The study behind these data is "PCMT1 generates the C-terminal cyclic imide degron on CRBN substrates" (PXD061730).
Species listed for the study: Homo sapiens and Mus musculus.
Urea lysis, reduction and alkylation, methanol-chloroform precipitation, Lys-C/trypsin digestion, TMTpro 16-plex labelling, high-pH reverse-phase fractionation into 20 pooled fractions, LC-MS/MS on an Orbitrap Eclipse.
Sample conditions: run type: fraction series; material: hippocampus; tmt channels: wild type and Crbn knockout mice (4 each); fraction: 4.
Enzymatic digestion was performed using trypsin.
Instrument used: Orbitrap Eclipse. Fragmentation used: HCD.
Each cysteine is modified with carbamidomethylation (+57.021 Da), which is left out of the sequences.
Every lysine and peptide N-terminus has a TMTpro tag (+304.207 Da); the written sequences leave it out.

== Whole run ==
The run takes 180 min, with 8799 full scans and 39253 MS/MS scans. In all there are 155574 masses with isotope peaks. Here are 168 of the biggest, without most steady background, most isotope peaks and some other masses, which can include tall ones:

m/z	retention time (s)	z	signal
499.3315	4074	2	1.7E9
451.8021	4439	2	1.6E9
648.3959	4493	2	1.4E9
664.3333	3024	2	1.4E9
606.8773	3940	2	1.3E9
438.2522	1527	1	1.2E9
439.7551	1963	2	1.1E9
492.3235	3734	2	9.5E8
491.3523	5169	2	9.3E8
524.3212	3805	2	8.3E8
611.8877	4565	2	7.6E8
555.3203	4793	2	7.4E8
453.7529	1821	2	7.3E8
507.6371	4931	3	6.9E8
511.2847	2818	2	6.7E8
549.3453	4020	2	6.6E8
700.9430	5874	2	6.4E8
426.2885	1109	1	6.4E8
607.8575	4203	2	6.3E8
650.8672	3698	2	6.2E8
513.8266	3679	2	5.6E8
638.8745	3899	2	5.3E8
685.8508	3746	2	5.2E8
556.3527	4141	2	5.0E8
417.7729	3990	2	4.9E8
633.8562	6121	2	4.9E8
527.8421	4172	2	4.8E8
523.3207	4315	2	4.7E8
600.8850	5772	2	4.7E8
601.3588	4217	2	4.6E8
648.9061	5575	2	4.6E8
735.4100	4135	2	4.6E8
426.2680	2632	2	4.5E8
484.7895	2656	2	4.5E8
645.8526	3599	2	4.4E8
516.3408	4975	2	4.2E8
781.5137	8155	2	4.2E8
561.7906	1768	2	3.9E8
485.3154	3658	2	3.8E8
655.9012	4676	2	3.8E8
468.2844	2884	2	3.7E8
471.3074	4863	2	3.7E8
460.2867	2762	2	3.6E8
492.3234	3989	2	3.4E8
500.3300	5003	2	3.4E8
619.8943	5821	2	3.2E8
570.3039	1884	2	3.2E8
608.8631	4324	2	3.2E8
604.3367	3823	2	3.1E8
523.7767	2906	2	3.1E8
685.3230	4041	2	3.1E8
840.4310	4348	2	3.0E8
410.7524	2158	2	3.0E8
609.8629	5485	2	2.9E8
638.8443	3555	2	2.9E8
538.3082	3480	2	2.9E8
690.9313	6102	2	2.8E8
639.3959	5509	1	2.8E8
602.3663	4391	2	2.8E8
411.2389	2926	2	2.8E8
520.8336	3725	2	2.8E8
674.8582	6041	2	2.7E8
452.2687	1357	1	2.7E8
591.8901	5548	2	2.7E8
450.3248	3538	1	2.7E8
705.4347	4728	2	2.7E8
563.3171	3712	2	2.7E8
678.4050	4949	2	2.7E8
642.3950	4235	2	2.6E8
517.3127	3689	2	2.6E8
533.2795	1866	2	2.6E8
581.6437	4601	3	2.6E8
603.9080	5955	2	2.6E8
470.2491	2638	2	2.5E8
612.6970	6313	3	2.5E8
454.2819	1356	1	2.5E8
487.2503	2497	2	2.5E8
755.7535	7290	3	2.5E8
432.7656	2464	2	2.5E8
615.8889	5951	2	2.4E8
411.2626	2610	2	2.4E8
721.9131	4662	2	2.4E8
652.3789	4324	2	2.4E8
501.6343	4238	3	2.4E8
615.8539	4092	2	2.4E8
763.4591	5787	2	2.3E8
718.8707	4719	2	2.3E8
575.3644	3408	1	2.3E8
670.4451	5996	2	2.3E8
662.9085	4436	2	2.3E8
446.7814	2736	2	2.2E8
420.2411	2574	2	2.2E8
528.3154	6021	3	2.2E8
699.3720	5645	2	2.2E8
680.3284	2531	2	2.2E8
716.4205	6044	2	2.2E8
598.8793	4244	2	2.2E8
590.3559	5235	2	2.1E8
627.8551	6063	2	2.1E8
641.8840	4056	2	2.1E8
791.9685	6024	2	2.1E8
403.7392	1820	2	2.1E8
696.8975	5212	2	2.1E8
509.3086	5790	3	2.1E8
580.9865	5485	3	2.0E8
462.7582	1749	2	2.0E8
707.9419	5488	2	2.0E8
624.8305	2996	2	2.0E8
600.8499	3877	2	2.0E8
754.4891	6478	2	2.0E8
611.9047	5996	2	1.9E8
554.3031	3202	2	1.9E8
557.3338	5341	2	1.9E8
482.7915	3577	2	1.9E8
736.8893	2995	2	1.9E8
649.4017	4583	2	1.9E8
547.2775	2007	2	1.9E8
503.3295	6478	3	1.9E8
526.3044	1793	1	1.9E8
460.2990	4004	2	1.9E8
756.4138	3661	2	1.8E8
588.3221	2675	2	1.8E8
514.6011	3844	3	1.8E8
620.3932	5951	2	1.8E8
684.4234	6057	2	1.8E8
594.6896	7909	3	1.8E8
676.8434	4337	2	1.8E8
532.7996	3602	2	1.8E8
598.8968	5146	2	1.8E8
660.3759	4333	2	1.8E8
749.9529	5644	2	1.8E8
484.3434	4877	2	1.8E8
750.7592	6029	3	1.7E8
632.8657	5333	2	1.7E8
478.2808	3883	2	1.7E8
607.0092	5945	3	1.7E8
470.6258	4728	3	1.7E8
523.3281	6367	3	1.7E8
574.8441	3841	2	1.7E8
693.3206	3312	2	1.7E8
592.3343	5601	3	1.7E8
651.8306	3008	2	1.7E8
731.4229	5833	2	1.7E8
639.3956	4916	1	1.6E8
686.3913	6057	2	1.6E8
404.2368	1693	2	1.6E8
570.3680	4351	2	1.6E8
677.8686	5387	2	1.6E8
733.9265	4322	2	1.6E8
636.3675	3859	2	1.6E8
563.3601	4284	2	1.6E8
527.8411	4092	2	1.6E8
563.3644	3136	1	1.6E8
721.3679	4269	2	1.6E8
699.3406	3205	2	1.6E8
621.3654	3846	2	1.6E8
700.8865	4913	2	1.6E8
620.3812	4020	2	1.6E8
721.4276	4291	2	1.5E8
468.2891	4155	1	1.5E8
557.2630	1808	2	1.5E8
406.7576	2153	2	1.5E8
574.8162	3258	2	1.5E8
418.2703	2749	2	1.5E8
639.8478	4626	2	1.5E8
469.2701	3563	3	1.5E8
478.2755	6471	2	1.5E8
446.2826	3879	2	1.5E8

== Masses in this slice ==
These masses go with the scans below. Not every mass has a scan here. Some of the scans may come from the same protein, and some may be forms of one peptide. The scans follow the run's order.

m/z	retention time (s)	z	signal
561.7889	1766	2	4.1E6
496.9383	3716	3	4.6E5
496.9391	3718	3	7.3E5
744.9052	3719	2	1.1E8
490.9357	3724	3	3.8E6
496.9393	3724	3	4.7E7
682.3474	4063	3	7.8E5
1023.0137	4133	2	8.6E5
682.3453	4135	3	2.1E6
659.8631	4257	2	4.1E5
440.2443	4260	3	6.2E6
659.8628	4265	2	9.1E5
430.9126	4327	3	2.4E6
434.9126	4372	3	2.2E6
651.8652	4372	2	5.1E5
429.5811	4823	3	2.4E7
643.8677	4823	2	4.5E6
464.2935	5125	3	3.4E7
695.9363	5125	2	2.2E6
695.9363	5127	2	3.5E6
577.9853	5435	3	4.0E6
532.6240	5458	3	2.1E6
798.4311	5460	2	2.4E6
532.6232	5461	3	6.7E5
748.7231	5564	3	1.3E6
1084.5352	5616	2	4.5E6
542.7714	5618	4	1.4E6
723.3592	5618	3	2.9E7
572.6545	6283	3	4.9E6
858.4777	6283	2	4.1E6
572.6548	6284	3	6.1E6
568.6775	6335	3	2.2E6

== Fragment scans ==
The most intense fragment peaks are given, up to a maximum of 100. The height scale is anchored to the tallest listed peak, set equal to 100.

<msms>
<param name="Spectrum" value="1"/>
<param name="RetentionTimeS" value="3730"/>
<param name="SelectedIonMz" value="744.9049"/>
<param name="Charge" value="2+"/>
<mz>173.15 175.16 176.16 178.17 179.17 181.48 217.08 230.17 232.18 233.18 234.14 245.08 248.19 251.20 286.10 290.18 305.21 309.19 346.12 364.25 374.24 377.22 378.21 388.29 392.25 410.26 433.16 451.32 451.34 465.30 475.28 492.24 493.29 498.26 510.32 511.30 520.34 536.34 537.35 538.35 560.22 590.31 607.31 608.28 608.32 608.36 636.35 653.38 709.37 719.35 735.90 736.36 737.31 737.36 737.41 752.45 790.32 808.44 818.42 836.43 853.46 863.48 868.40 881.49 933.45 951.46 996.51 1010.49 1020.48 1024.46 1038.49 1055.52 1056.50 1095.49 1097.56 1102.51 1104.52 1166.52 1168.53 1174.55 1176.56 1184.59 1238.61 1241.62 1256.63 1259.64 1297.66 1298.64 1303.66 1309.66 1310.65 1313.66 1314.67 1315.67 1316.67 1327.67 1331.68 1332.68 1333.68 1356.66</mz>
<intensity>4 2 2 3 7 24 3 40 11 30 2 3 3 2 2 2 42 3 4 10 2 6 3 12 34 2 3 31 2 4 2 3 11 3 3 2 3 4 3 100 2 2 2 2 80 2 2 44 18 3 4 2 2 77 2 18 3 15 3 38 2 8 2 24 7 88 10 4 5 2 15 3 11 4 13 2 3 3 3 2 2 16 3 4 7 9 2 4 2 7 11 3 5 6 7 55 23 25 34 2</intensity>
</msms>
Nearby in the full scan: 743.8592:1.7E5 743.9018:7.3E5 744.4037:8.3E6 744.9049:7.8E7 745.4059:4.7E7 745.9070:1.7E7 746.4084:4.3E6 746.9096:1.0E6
Peak identities:
451.32,y1 +K
538.35,y2 +S
653.38,y3 +D
752.45,y4 +V
881.49,y5 +E
996.51,y6 +D
1097.56,y7 +T
392.25,b1 +S
493.29,b2 +T
608.32,b3 +D
737.36,b4 +E
836.43,b5 +V
951.46,b6 +D
1038.49,b7 +S
520.34,y2-H2O
636.35,y3-NH3
863.48,y5-H2O
475.28,b2-H2O
590.31,b3-H2O
719.35,b4-H2O
818.42,b5-H2O
933.45,b6-H2O
1020.48,b7-H2O
364.25,a1
465.30,a2
709.37,a4
808.44,a5
1010.49,a7
735.90,precursor-H2O^2
217.08,int. TD
245.08,int. DE
346.12,int. TDE
305.21,intact tag
Interpretation: STDEVDSK
Confidence in the match: 0.99
Protein: Spectrin beta chain, non-erythrocytic 1 (Sptbn1, Q62261)

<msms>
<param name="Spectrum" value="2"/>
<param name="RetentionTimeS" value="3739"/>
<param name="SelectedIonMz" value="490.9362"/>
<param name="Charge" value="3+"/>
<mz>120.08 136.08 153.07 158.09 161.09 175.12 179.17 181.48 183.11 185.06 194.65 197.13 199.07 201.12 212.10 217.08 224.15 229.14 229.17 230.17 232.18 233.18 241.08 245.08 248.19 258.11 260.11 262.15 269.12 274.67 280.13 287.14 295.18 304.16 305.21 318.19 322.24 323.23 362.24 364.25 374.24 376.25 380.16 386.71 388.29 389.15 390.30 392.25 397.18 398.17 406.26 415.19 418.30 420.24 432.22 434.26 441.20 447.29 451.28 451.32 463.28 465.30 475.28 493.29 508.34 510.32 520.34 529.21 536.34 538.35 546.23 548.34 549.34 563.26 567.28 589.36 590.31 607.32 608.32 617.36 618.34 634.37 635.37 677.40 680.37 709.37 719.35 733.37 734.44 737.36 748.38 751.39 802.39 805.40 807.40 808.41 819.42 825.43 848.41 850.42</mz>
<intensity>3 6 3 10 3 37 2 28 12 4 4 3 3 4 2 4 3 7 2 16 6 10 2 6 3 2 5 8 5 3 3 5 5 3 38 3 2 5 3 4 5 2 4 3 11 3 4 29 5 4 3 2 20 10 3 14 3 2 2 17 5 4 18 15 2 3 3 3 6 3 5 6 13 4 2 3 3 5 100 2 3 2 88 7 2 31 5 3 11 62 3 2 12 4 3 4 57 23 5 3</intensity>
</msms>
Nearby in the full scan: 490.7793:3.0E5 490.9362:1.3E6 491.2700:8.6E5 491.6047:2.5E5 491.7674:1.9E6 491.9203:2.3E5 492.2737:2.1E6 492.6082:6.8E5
Relative to scan 1, the neutral mass is about 18.01 Da lighter. The peaks in common include that scan's b1, b2, b3, b4, y1 and y2. Moved by the same mass: scan 1's y3 to 635.37, y4 to 734.44.
Peak identities:
451.32,y1 +K
538.35,y2 +S
635.37,y3 +D[Dehydrated]
318.19,y3^2
734.44,y4 +V
392.25,b1 +S
493.29,b2 +T
608.32,b3 +D
737.36,b4 +E
520.34,y2-H2O
617.36,y3-H2O
618.34,y3-NH3
475.28,b2-H2O
590.31,b3-H2O
719.35,b4-H2O
364.25,a1
465.30,a2
709.37,a4
305.21,intact tag
Interpretation: STDEVD[Dehydrated]SK
Confidence in the match: 0.75
Competing matches: STDEVDS[Dehydrated]K, 0.15
The peaks do not settle the modification site.
Protein: Spectrin beta chain, non-erythrocytic 1 (Sptbn1, Q62261)

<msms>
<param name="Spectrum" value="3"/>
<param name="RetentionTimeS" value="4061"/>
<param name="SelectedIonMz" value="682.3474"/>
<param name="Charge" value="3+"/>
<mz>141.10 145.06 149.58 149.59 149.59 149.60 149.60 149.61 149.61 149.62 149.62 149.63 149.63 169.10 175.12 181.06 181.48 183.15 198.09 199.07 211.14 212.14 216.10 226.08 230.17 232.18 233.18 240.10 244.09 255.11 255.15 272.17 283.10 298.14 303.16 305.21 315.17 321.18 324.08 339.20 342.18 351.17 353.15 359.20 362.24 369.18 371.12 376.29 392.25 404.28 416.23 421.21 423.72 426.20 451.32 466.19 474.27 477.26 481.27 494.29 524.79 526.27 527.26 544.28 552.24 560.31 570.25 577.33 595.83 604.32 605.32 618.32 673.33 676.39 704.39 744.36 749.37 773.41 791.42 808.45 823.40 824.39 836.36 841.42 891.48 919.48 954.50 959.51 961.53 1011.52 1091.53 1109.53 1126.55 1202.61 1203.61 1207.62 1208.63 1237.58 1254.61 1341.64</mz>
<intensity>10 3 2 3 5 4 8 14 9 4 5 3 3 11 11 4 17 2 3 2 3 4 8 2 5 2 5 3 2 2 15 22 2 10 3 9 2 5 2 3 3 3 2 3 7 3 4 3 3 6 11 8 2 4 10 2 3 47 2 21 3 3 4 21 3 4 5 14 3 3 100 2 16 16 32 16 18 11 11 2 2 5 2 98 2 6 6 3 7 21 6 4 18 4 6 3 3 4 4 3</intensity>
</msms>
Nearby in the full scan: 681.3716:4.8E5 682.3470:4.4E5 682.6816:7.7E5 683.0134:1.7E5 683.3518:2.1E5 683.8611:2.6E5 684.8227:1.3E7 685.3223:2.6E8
Peak identities:
175.12,y1 +R
272.17,y2 +P
359.20,y3 +S
416.23,y4 +G
544.28,y5 +Q
673.33,y6 +E
744.36,y7 +A
841.42,y8 +P
421.21,y8^2
954.50,y9 +L
1011.52,y10 +G
1126.55,y11 +N[Deamidated]
1254.61,y12 +Q
1341.64,y13 +S
362.24,b1 +G
477.26,b2 +D
605.32,b3 +Q
704.39,b4 +V
791.42,b5 +S
919.48,b6 +Q
1091.53,b8 +N[Deamidated]G
255.15,y2-NH3
342.18,y3-NH3
526.27,y5-H2O
527.26,y5-NH3
823.40,y8-H2O
824.39,y8-NH3
1109.53,y11-NH3
1237.58,y12-NH3
773.41,b5-H2O
577.33,a3
676.39,a4
891.48,a6
141.10,int. PA-CO
145.06,int. GS
169.10,int. PA
183.15,int. LP-CO
198.09,int. SQ-H2O
211.14,int. LP
216.10,int. SQ
244.09,int. DQ
298.14,int. PAE
315.17,int. QVS
339.20,int. GLPA
426.20,int. PAEQ
570.25,int. PAEQGS
305.21,intact tag
Interpretation: GDQVSQN[Deamidated]GLPAEQGSPR
Confidence in the match: 0.99
Protein: Spectrin beta chain, non-erythrocytic 1 (Sptbn1, Q62261)

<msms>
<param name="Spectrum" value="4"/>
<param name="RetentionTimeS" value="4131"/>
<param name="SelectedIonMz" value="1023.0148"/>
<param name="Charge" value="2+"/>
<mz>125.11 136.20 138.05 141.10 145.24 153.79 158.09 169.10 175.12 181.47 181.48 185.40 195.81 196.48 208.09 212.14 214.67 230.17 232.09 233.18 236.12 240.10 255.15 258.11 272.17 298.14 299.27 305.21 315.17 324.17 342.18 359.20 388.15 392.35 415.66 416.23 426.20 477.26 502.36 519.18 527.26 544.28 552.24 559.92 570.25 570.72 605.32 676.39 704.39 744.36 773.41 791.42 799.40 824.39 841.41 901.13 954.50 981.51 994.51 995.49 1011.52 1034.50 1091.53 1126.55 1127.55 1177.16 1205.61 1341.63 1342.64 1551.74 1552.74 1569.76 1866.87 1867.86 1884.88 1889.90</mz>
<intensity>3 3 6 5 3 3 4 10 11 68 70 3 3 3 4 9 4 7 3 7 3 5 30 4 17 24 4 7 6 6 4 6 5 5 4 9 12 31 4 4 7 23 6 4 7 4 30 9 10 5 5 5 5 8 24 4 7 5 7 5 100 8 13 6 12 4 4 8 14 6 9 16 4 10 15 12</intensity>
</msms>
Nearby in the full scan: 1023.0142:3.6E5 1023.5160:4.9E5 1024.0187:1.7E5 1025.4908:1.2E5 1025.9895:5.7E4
Same neutral mass as scan 3, in a different charge state. Shared peaks include scan 3's y4, y5, y7, y8, y9, y10, y11 and y13.
Peak identities:
175.12,y1 +R
272.17,y2 +P
359.20,y3 +S
416.23,y4 +G
544.28,y5 +Q
744.36,y7 +AE
841.41,y8 +P
954.50,y9 +L
1011.52,y10 +G
1126.55,y11 +N[Deamidated]
1341.63,y13 +SQ
477.26,b2 +GD
605.32,b3 +Q
704.39,b4 +V
791.42,b5 +S
1034.50,b7 +QN[Deamidated]
1091.53,b8 +G
158.09,y1-NH3
255.15,y2-NH3
342.18,y3-NH3
527.26,y5-NH3
824.39,y8-NH3
1551.74,y15-NH3
773.41,b5-H2O
676.39,a4
141.10,int. PA-CO
169.10,int. PA
240.10,int. EQ-H2O
258.11,int. EQ
298.14,int. PAE
315.17,int. QVS
388.15,int. SQN[Deamidated]G
426.20,int. PAEQ
570.25,int. PAEQGS
305.21,intact tag
1552.74,y15-NH3 M+1
Interpretation: GDQVSQN[Deamidated]GLPAEQGSPR
Confidence in the match: 0.99
Protein: Spectrin beta chain, non-erythrocytic 1 (Sptbn1, Q62261)

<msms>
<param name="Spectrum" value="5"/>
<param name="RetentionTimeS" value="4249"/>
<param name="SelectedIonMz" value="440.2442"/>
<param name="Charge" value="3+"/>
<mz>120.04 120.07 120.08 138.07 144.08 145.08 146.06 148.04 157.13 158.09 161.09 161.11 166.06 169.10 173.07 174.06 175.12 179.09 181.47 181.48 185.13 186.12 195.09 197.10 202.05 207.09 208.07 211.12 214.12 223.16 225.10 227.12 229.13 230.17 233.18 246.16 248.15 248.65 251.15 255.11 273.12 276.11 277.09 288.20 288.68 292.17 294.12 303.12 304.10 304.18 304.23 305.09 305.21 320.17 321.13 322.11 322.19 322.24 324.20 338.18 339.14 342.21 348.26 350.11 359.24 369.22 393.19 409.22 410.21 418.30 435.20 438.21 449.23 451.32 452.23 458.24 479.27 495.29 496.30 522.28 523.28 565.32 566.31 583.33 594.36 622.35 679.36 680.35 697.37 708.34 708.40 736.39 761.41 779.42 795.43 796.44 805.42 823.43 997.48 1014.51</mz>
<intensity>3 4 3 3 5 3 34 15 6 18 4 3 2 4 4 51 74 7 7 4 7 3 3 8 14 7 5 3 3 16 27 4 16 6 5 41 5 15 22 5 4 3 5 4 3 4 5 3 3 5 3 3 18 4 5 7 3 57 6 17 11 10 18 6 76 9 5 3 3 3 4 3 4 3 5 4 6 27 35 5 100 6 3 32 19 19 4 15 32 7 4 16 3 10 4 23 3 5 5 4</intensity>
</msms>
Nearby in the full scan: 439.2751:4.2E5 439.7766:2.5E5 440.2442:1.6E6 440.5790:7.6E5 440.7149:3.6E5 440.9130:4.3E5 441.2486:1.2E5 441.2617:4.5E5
Peak identities:
175.12,y1 +R
246.16,y2 +A
359.24,y3 +L
496.30,y4 +H
248.65,y4^2
583.33,y5 +S
292.17,y5^2
697.37,y6 +N
796.44,y7 +V
523.28,b1 +W[Dioxidation]
622.35,b2 +V
736.39,b3 +N
823.43,b4 +S
158.09,y1-NH3
229.13,y2-NH3
342.21,y3-NH3
479.27,y4-NH3
565.32,y5-H2O
566.31,y5-NH3
679.36,y6-H2O
680.35,y6-NH3
779.42,y7-NH3
805.42,b4-H2O
495.29,a1
594.36,a2
708.40,a3
795.43,a4
157.13,int. LA-CO
185.13,int. LA
186.12,int. VN-CO
197.10,int. SH-CO
207.09,int. SH-H2O
214.12,int. VN
223.16,int. HL-CO
225.10,int. SH
251.15,int. HL
320.17,int. SHL-H2O
321.13,int. NSH-H2O
322.19,int. HLA
338.18,int. SHL
339.14,int. NSH
409.22,int. SHLA
438.21,int. VNSH
452.23,int. NSHL
305.21,intact tag
Interpretation: W[Dioxidation]VNSHLAR
Confidence in the match: 0.90
Protein: Spectrin beta chain, non-erythrocytic 1 (Sptbn1, Q62261) (or a close relative)

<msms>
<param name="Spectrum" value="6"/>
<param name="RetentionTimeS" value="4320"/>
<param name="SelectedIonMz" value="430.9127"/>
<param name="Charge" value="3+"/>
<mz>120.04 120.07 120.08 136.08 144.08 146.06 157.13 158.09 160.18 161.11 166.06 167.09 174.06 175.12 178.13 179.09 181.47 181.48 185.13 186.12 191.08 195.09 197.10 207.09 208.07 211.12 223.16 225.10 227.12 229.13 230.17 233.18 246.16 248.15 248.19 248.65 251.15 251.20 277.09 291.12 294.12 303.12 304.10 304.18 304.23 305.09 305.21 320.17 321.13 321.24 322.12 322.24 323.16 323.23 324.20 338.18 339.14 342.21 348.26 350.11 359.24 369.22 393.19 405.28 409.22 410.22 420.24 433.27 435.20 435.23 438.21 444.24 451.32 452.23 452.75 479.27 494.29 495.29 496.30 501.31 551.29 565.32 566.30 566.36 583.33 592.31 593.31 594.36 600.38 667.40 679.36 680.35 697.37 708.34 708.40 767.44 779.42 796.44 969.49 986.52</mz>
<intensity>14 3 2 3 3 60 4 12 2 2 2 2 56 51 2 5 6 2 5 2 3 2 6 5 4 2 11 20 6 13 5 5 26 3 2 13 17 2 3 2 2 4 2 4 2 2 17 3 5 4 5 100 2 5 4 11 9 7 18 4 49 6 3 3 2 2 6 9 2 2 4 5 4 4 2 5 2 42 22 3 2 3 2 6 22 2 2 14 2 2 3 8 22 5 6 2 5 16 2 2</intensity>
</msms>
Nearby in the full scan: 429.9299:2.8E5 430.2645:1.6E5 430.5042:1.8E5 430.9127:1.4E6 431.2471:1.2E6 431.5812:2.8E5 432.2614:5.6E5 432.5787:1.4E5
Against scan 5, the neutral mass is about 27.99 Da lighter. Shared peaks include scan 5's y1, y2, y3, y4, y4^2, y5, y6 and y7. Moved by the same mass: scan 5's b1 to 495.29, b2 to 594.36, b3 to 708.40.
Peak identities:
175.12,y1 +R
246.16,y2 +A
359.24,y3 +L
496.30,y4 +H
248.65,y4^2
583.33,y5 +S
697.37,y6 +N
796.44,y7 +V
495.29,b1 +W[Trp->Kynurenin]
594.36,b2 +V
708.40,b3 +N
158.09,y1-NH3
229.13,y2-NH3
342.21,y3-NH3
479.27,y4-NH3
565.32,y5-H2O
566.30,y5-NH3
679.36,y6-H2O
680.35,y6-NH3
779.42,y7-NH3
566.36,a2
320.17,int. SHL-H2O
321.13,int. NSH-H2O
338.18,int. SHL
339.14,int. NSH
409.22,int. SHLA
438.21,int. VNSH
452.23,int. NSHL
305.21,intact tag
Interpretation: W[Trp->Kynurenin]VNSHLAR
Confidence in the match: 0.90
Protein: Spectrin beta chain, non-erythrocytic 1 (Sptbn1, Q62261) (or a close relative)

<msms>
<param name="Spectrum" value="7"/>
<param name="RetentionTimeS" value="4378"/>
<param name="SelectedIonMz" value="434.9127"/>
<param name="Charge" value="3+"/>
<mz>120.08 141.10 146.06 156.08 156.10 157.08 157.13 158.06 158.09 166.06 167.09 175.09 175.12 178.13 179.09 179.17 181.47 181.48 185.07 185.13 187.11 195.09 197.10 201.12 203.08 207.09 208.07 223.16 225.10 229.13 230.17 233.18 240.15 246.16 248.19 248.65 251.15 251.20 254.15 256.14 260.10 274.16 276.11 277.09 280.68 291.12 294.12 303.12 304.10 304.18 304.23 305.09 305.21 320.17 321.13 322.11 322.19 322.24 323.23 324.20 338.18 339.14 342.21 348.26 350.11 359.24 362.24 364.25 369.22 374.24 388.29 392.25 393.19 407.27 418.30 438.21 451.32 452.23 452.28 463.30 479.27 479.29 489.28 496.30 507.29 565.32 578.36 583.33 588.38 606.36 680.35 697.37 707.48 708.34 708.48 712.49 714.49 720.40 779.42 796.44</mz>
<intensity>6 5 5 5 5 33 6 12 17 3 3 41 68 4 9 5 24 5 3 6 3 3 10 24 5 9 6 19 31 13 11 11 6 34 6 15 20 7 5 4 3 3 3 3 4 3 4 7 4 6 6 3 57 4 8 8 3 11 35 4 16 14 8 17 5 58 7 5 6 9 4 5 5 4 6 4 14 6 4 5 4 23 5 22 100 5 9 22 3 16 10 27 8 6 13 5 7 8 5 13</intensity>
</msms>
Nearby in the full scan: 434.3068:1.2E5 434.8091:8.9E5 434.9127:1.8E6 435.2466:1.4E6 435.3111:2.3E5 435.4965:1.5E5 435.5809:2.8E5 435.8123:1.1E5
Relative to scan 6, the neutral mass is about 12.00 Da heavier. Shared peaks include that scan's y1, y2, y3, y4, y4^2, y5, y6 and y7. Moved by the same mass: that scan's b1 to 507.29, b2 to 606.36, b3 to 720.40.
Peak identities:
175.12,y1 +R
246.16,y2 +A
359.24,y3 +L
496.30,y4 +H
248.65,y4^2
583.33,y5 +S
697.37,y6 +N
796.44,y7 +V
507.29,b1 +W[Oxidation]
606.36,b2 +V
720.40,b3 +N
158.09,y1-NH3
229.13,y2-NH3
342.21,y3-NH3
479.27,y4-NH3
565.32,y5-H2O
680.35,y6-NH3
779.42,y7-NH3
479.29,a1
578.36,a2
320.17,int. SHL-H2O
321.13,int. NSH-H2O
322.19,int. HLA
338.18,int. SHL
339.14,int. NSH
438.21,int. VNSH
452.23,int. NSHL
305.21,intact tag
Interpretation: W[Oxidation]VNSHLAR
Confidence in the match: 0.90
Protein: Spectrin beta chain, non-erythrocytic 1 (Sptbn1, Q62261) (or a close relative)

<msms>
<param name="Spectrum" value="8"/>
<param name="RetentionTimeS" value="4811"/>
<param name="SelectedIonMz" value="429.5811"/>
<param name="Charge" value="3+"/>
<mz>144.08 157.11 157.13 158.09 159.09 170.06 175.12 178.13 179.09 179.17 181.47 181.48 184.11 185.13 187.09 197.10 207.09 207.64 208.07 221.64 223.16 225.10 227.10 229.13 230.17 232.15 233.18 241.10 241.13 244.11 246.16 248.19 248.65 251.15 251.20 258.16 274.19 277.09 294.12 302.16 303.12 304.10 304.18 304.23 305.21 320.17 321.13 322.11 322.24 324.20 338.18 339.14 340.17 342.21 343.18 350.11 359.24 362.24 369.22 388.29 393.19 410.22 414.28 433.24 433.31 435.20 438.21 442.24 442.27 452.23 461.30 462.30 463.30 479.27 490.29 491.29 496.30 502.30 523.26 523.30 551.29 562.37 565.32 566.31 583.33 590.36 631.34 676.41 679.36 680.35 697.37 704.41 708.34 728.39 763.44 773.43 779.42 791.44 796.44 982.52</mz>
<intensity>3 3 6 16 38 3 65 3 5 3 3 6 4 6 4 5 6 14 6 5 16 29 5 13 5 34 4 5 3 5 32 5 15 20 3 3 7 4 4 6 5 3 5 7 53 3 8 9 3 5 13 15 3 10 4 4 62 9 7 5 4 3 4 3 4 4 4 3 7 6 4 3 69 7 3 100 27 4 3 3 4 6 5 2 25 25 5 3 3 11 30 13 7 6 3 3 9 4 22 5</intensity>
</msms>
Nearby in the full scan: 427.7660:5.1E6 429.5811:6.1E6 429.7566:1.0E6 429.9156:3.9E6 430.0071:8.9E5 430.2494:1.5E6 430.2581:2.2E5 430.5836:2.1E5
Against scan 6, this peptide measures about 3.99 Da lighter. The peaks in common include scan 6's y1, y2, y3, y4, y4^2, y5, y6 and y7. Shifted by that mass: scan 6's b1 to 491.29, b2 to 590.36, b3 to 704.41.
Peak identities:
175.12,y1 +R
246.16,y2 +A
359.24,y3 +L
496.30,y4 +H
248.65,y4^2
583.33,y5 +S
697.37,y6 +N
796.44,y7 +V
491.29,b1 +W
590.36,b2 +V
704.41,b3 +N
791.44,b4 +S
157.11,y1-H2O
158.09,y1-NH3
229.13,y2-NH3
342.21,y3-NH3
479.27,y4-NH3
565.32,y5-H2O
566.31,y5-NH3
679.36,y6-H2O
680.35,y6-NH3
779.42,y7-NH3
773.43,b4-H2O
463.30,a1
562.37,a2
676.41,a3
763.44,a4
157.13,int. LA-CO
185.13,int. LA
197.10,int. SH-CO
207.09,int. SH-H2O
223.16,int. HL-CO
225.10,int. SH
251.15,int. HL
320.17,int. SHL-H2O
321.13,int. NSH-H2O
338.18,int. SHL
339.14,int. NSH
438.21,int. VNSH
452.23,int. NSHL
159.09,imm W
305.21,intact tag
Interpretation: WVNSHLAR
Confidence in the match: 0.99
Protein: Spectrin beta chain, non-erythrocytic 1 (Sptbn1, Q62261) (or a close relative)

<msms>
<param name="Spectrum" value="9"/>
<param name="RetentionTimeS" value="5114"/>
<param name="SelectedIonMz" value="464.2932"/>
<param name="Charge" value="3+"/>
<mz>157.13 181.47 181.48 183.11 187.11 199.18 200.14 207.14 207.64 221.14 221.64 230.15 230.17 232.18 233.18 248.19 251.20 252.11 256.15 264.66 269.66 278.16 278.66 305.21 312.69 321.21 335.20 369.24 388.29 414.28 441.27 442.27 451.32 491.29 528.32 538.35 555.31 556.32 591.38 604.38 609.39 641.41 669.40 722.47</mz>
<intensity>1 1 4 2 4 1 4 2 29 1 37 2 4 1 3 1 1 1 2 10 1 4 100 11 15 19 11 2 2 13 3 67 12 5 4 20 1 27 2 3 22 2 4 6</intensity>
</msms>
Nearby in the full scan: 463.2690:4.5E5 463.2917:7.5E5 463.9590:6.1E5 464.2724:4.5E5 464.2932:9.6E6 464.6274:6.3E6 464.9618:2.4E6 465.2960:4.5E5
Peak identities:
451.32,y1 +K
538.35,y2 +S
609.39,y3 +A
722.47,y4 +L
442.27,b1 +H
221.64,b1^2
556.32,b2 +N
278.66,b2^2
669.40,b3 +L
335.20,b3^2
591.38,y3-H2O
269.66,b2-H2O^2
414.28,a1
528.32,a2
641.41,a3
305.21,intact tag
Interpretation: HNLLASK
Confidence in the match: 0.99
Protein: Spectrin beta chain, non-erythrocytic 1 (Sptbn1, Q62261)

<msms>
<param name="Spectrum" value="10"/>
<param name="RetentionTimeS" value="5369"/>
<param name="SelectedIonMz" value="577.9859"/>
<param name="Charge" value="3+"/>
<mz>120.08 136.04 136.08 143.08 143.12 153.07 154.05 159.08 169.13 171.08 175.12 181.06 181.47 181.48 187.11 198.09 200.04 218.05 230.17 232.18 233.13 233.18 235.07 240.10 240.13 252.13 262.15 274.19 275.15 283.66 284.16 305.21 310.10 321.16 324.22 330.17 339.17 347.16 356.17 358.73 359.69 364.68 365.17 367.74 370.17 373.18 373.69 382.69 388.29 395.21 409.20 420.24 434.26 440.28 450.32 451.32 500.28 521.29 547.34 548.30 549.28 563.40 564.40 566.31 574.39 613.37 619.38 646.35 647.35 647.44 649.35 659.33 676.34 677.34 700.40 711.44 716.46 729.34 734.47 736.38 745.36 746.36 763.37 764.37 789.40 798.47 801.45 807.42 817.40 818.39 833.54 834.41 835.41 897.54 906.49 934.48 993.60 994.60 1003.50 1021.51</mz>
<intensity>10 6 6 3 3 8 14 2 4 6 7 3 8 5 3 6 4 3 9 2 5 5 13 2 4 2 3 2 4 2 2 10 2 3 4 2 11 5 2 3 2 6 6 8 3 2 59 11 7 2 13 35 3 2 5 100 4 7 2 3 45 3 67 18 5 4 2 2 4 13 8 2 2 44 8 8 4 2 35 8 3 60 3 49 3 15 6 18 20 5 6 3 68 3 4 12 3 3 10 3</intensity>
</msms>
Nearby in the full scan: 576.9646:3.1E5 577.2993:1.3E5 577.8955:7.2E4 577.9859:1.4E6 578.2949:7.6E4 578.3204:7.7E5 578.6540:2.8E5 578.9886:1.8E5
Peak identities:
451.32,y1 +K
564.40,y2 +L
711.44,y3 +M[Oxidation]
798.47,y4 +S
897.54,y5 +V
420.24,b1 +D
549.28,b2 +E
677.34,b3 +Q
764.37,b4 +S
835.41,b5 +A
934.48,b6 +V
1021.51,b7 +S
647.44,y3-CH4SO
734.47,y4-CH4SO
833.54,y5-CH4SO
659.33,b3-H2O
746.36,b4-H2O
817.40,b5-H2O
818.39,b5-NH3
1003.50,b7-H2O
521.29,a2
649.35,a3
736.38,a4
807.42,a5
906.49,a6
159.08,int. SA
187.11,int. VS
235.07,int. SM[Oxidation]
305.21,intact tag
Interpretation: DEQSAVSM[Oxidation]LK
Confidence in the match: 0.99
Protein: Spectrin beta chain, non-erythrocytic 1 (Sptbn1, Q62261)

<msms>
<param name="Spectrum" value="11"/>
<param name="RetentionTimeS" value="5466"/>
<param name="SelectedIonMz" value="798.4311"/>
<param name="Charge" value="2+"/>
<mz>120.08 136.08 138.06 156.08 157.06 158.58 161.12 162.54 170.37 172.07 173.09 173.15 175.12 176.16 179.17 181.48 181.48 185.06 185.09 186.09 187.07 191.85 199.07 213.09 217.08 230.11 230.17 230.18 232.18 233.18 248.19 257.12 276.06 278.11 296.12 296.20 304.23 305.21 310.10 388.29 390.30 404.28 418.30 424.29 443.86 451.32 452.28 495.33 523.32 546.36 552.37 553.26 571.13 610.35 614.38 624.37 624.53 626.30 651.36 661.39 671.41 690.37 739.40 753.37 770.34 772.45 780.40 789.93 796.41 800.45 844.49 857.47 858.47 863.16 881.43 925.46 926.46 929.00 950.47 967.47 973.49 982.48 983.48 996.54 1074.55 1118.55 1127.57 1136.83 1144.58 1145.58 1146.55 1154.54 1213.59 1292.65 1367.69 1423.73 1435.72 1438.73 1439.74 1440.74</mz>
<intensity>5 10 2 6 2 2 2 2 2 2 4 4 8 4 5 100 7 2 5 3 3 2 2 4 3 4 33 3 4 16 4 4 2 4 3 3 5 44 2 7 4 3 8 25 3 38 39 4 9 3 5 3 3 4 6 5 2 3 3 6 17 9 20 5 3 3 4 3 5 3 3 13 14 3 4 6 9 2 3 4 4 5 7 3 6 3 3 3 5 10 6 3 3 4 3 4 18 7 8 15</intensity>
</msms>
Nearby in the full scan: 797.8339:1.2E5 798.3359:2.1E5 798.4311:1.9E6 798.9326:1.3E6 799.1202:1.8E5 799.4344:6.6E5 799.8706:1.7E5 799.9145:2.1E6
Peak identities:
451.32,y1 +K
614.38,y2 +Y
671.41,y3 +G
800.45,y4 +E
857.47,y5 +G
1144.58,y8 +ATD
452.28,b1 +F
523.32,b2 +A
624.37,b3 +T
739.40,b4 +D
796.41,b5 +G
925.46,b6 +E
982.48,b7 +G
424.29,a1
495.33,a2
789.93,precursor-NH3^2
120.08,imm F
136.08,imm Y
305.21,intact tag
858.47,y5 M+1
Interpretation: FATDGEGYK
Confidence in the match: 0.99
Protein: Spectrin beta chain, non-erythrocytic 1 (Sptbn1, Q62261)

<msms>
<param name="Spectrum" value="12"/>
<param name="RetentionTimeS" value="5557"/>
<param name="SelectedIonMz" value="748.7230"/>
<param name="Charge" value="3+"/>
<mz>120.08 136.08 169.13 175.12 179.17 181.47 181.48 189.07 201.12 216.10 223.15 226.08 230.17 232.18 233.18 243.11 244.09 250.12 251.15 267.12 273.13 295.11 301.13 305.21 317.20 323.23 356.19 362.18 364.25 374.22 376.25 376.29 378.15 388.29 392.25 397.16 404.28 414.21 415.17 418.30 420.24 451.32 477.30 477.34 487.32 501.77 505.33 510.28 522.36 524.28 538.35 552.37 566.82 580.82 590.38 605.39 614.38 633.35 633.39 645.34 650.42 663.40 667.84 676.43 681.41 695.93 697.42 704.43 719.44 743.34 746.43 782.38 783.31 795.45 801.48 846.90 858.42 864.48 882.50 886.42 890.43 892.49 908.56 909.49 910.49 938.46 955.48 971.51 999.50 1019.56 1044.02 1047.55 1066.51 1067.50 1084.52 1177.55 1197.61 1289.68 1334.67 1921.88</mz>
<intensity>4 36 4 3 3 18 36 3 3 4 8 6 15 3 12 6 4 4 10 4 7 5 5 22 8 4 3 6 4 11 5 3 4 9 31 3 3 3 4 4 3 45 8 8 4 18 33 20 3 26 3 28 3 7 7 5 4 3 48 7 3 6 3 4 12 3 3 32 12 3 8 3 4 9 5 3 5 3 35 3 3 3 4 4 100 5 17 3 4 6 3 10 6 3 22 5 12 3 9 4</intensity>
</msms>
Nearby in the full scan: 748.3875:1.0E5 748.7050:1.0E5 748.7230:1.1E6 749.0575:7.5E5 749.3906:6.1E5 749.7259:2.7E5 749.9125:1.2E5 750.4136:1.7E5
Peak identities:
451.32,y1 +K
552.37,y2 +T
681.41,y3 +E
795.45,y4 +N
955.48,y5 +C
1084.52,y6 +E
1197.61,y7 +L
1334.67,y8 +H
667.84,y8^2
392.25,b1 +S
505.33,b2 +I
633.39,b3 +Q
910.49,b5 +NY
1047.55,b6 +H
524.28,b6^2
580.82,b7^2 +L
1289.68,b8 +E
645.34,b8^2
782.38,b10^2 +CN
846.90,b11^2 +E
663.40,y3-H2O
938.46,y5-NH3
1066.51,y6-H2O
1067.50,y6-NH3
487.32,b2-H2O
892.49,b5-H2O
364.25,a1
477.34,a2
605.39,a3
882.50,a5
1019.56,a6
216.10,int. NE-CO
223.15,int. HL-CO
226.08,int. NE-H2O
243.11,int. QN
244.09,int. NE
251.15,int. HL
273.13,int. YH-CO
301.13,int. YH
356.19,int. IQN
414.21,int. YHL
415.17,int. NYH
136.08,imm Y
305.21,intact tag
Interpretation: SIQNYHLECNETK
Confidence in the match: 0.99
Protein: Spectrin beta chain, non-erythrocytic 1 (Sptbn1, Q62261)

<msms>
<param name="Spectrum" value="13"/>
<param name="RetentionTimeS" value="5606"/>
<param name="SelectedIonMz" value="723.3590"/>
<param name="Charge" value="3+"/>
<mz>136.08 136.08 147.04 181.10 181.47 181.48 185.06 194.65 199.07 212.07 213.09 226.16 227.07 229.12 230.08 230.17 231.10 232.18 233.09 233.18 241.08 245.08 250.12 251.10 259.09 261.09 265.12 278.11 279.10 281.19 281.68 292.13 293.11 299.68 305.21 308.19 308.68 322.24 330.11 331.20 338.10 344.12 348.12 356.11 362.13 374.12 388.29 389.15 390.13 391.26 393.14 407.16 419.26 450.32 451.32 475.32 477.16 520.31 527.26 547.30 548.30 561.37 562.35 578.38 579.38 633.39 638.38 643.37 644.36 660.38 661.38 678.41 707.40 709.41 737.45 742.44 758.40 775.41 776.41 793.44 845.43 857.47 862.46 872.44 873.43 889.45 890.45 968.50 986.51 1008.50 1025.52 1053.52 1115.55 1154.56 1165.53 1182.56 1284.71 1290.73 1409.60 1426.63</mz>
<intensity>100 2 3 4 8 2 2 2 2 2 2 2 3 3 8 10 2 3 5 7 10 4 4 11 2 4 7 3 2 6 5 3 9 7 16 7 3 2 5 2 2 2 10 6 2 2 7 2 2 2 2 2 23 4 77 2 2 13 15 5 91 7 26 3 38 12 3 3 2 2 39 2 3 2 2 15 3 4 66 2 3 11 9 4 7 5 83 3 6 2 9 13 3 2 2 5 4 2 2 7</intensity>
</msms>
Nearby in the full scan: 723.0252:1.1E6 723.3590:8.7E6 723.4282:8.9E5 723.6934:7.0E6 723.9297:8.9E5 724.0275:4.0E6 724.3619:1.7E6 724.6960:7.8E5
Peak identities:
451.32,y1 +K
226.16,y1^2
579.38,y2 +Q
742.44,y3 +Y
857.47,y4 +D
986.51,y5 +E
1115.55,y6 +E
419.26,b1 +N
548.30,b2 +E
661.38,b3 +I
776.41,b4 +D
890.45,b5 +N
1053.52,b6 +Y
1182.56,b7 +E
1426.63,b9 +ED
561.37,y2-H2O
562.35,y2-NH3
281.68,y2-NH3^2
968.50,y5-H2O
643.37,b3-H2O
644.36,b3-NH3
758.40,b4-H2O
872.44,b5-H2O
873.43,b5-NH3
1165.53,b7-NH3
1409.60,b9-NH3
391.26,a1
520.31,a2
633.39,a3
862.46,a5
1025.52,a6
1154.56,a7
227.07,int. ED-H2O
229.12,int. ID
230.08,int. DN
231.10,int. EE-CO
241.08,int. EE-H2O
245.08,int. ED
250.12,int. NY-CO
251.10,int. DY-CO
259.09,int. EE
265.12,int. YE-CO
278.11,int. NY
279.10,int. DY
292.13,int. YQ
293.11,int. YE
356.11,int. EED-H2O
374.12,int. EED
389.15,int. NYE-H2O
393.14,int. DNY
407.16,int. NYE
136.08,imm Y
305.21,intact tag
Interpretation: NEIDNYEEDYQK
Confidence in the match: 0.99
Protein: Spectrin beta chain, non-erythrocytic 1 (Sptbn1, Q62261)

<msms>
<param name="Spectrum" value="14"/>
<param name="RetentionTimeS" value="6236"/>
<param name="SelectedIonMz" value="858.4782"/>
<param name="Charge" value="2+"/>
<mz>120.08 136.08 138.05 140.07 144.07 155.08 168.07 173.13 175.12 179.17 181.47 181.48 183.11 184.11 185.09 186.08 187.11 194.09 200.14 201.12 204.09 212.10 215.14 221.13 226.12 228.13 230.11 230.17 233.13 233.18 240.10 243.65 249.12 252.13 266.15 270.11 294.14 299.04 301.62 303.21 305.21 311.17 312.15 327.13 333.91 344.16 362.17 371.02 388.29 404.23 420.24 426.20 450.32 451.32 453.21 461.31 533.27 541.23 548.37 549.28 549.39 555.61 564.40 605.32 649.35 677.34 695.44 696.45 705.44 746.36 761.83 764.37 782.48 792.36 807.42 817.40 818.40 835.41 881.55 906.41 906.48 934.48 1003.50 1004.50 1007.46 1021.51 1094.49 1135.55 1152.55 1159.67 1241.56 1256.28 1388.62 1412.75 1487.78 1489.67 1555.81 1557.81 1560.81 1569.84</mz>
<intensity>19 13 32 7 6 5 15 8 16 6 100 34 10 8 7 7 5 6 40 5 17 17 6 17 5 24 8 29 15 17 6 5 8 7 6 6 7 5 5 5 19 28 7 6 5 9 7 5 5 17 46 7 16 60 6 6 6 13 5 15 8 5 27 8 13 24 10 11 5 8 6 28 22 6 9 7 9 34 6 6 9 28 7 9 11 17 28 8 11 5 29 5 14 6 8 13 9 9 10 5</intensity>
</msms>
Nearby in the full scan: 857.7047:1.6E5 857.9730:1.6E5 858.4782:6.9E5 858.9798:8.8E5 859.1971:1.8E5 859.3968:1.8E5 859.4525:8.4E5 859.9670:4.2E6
Compared with scan 10, the neutral mass is about 15.99 Da lighter. Shared peaks include scan 10's b2, b3, b4, b5, b6, b7, y1 and y2. Moved by the same mass: scan 10's y3 to 695.44, y4 to 782.48, y5 to 881.55.
Peak identities:
451.32,y1 +K
564.40,y2 +L
695.44,y3 +M
782.48,y4 +S
881.55,y5 +V
420.24,b1 +D
549.28,b2 +E
677.34,b3 +Q
764.37,b4 +S
835.41,b5 +A
934.48,b6 +V
1021.51,b7 +S
1152.55,b8 +M
746.36,b4-H2O
817.40,b5-H2O
1003.50,b7-H2O
649.35,a3
807.42,a5
906.48,a6
305.21,intact tag
Interpretation: DEQSAVSMLK
Confidence in the match: 0.99
Protein: Spectrin beta chain, non-erythrocytic 1 (Sptbn1, Q62261)

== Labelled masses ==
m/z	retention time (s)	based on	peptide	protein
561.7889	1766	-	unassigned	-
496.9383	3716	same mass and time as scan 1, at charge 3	STDEVDSK	Sptbn1
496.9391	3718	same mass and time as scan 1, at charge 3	STDEVDSK	Sptbn1
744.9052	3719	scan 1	STDEVDSK	Sptbn1
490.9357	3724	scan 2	STDEVD[Dehydrated]SK (site uncertain)	Sptbn1
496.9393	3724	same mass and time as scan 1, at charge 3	STDEVDSK	Sptbn1
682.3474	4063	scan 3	GDQVSQN[Deamidated]GLPAEQGSPR	Sptbn1
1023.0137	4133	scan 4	GDQVSQN[Deamidated]GLPAEQGSPR	Sptbn1
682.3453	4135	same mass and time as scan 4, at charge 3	GDQVSQN[Deamidated]GLPAEQGSPR	Sptbn1
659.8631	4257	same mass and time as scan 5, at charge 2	W[Dioxidation]VNSHLAR	Sptbn1 (or a close relative)
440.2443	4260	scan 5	W[Dioxidation]VNSHLAR	Sptbn1 (or a close relative)
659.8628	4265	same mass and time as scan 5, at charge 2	W[Dioxidation]VNSHLAR	Sptbn1 (or a close relative)
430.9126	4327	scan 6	W[Trp->Kynurenin]VNSHLAR	Sptbn1 (or a close relative)
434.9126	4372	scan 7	W[Oxidation]VNSHLAR	Sptbn1 (or a close relative)
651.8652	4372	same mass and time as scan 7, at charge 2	W[Oxidation]VNSHLAR	Sptbn1 (or a close relative)
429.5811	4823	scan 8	WVNSHLAR	Sptbn1 (or a close relative)
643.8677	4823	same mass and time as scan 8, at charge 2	WVNSHLAR	Sptbn1 (or a close relative)
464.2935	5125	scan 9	HNLLASK	Sptbn1
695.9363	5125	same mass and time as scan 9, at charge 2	HNLLASK	Sptbn1
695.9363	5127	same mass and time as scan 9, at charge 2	HNLLASK	Sptbn1
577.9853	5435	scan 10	DEQSAVSM[Oxidation]LK	Sptbn1
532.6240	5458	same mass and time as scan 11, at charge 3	FATDGEGYK	Sptbn1
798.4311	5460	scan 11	FATDGEGYK	Sptbn1
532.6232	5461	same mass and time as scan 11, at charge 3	FATDGEGYK	Sptbn1
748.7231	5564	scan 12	SIQNYHLECNETK	Sptbn1
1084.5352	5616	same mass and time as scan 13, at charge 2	NEIDNYEEDYQK	Sptbn1
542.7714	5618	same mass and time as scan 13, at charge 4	NEIDNYEEDYQK	Sptbn1
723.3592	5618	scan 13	NEIDNYEEDYQK	Sptbn1
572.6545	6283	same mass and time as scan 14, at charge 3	DEQSAVSMLK	Sptbn1
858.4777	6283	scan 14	DEQSAVSMLK	Sptbn1
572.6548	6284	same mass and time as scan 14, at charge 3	DEQSAVSMLK	Sptbn1
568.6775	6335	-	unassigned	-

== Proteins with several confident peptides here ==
- Scans 1, 2, 3, 4, 5, 6, 7, 8, 9, 10, 11, 12, 13 and 14: 8 peptides of Spectrin beta chain, non-erythrocytic 1 (Sptbn1, Q62261). These scans cover residues 63-70, 594-602, 956-968, 1109-1120, 1452-1459, 1479-1485, 1623-1632 and 2123-2139 of its 2363 residues. 1 of the peptides could also come from a close relative.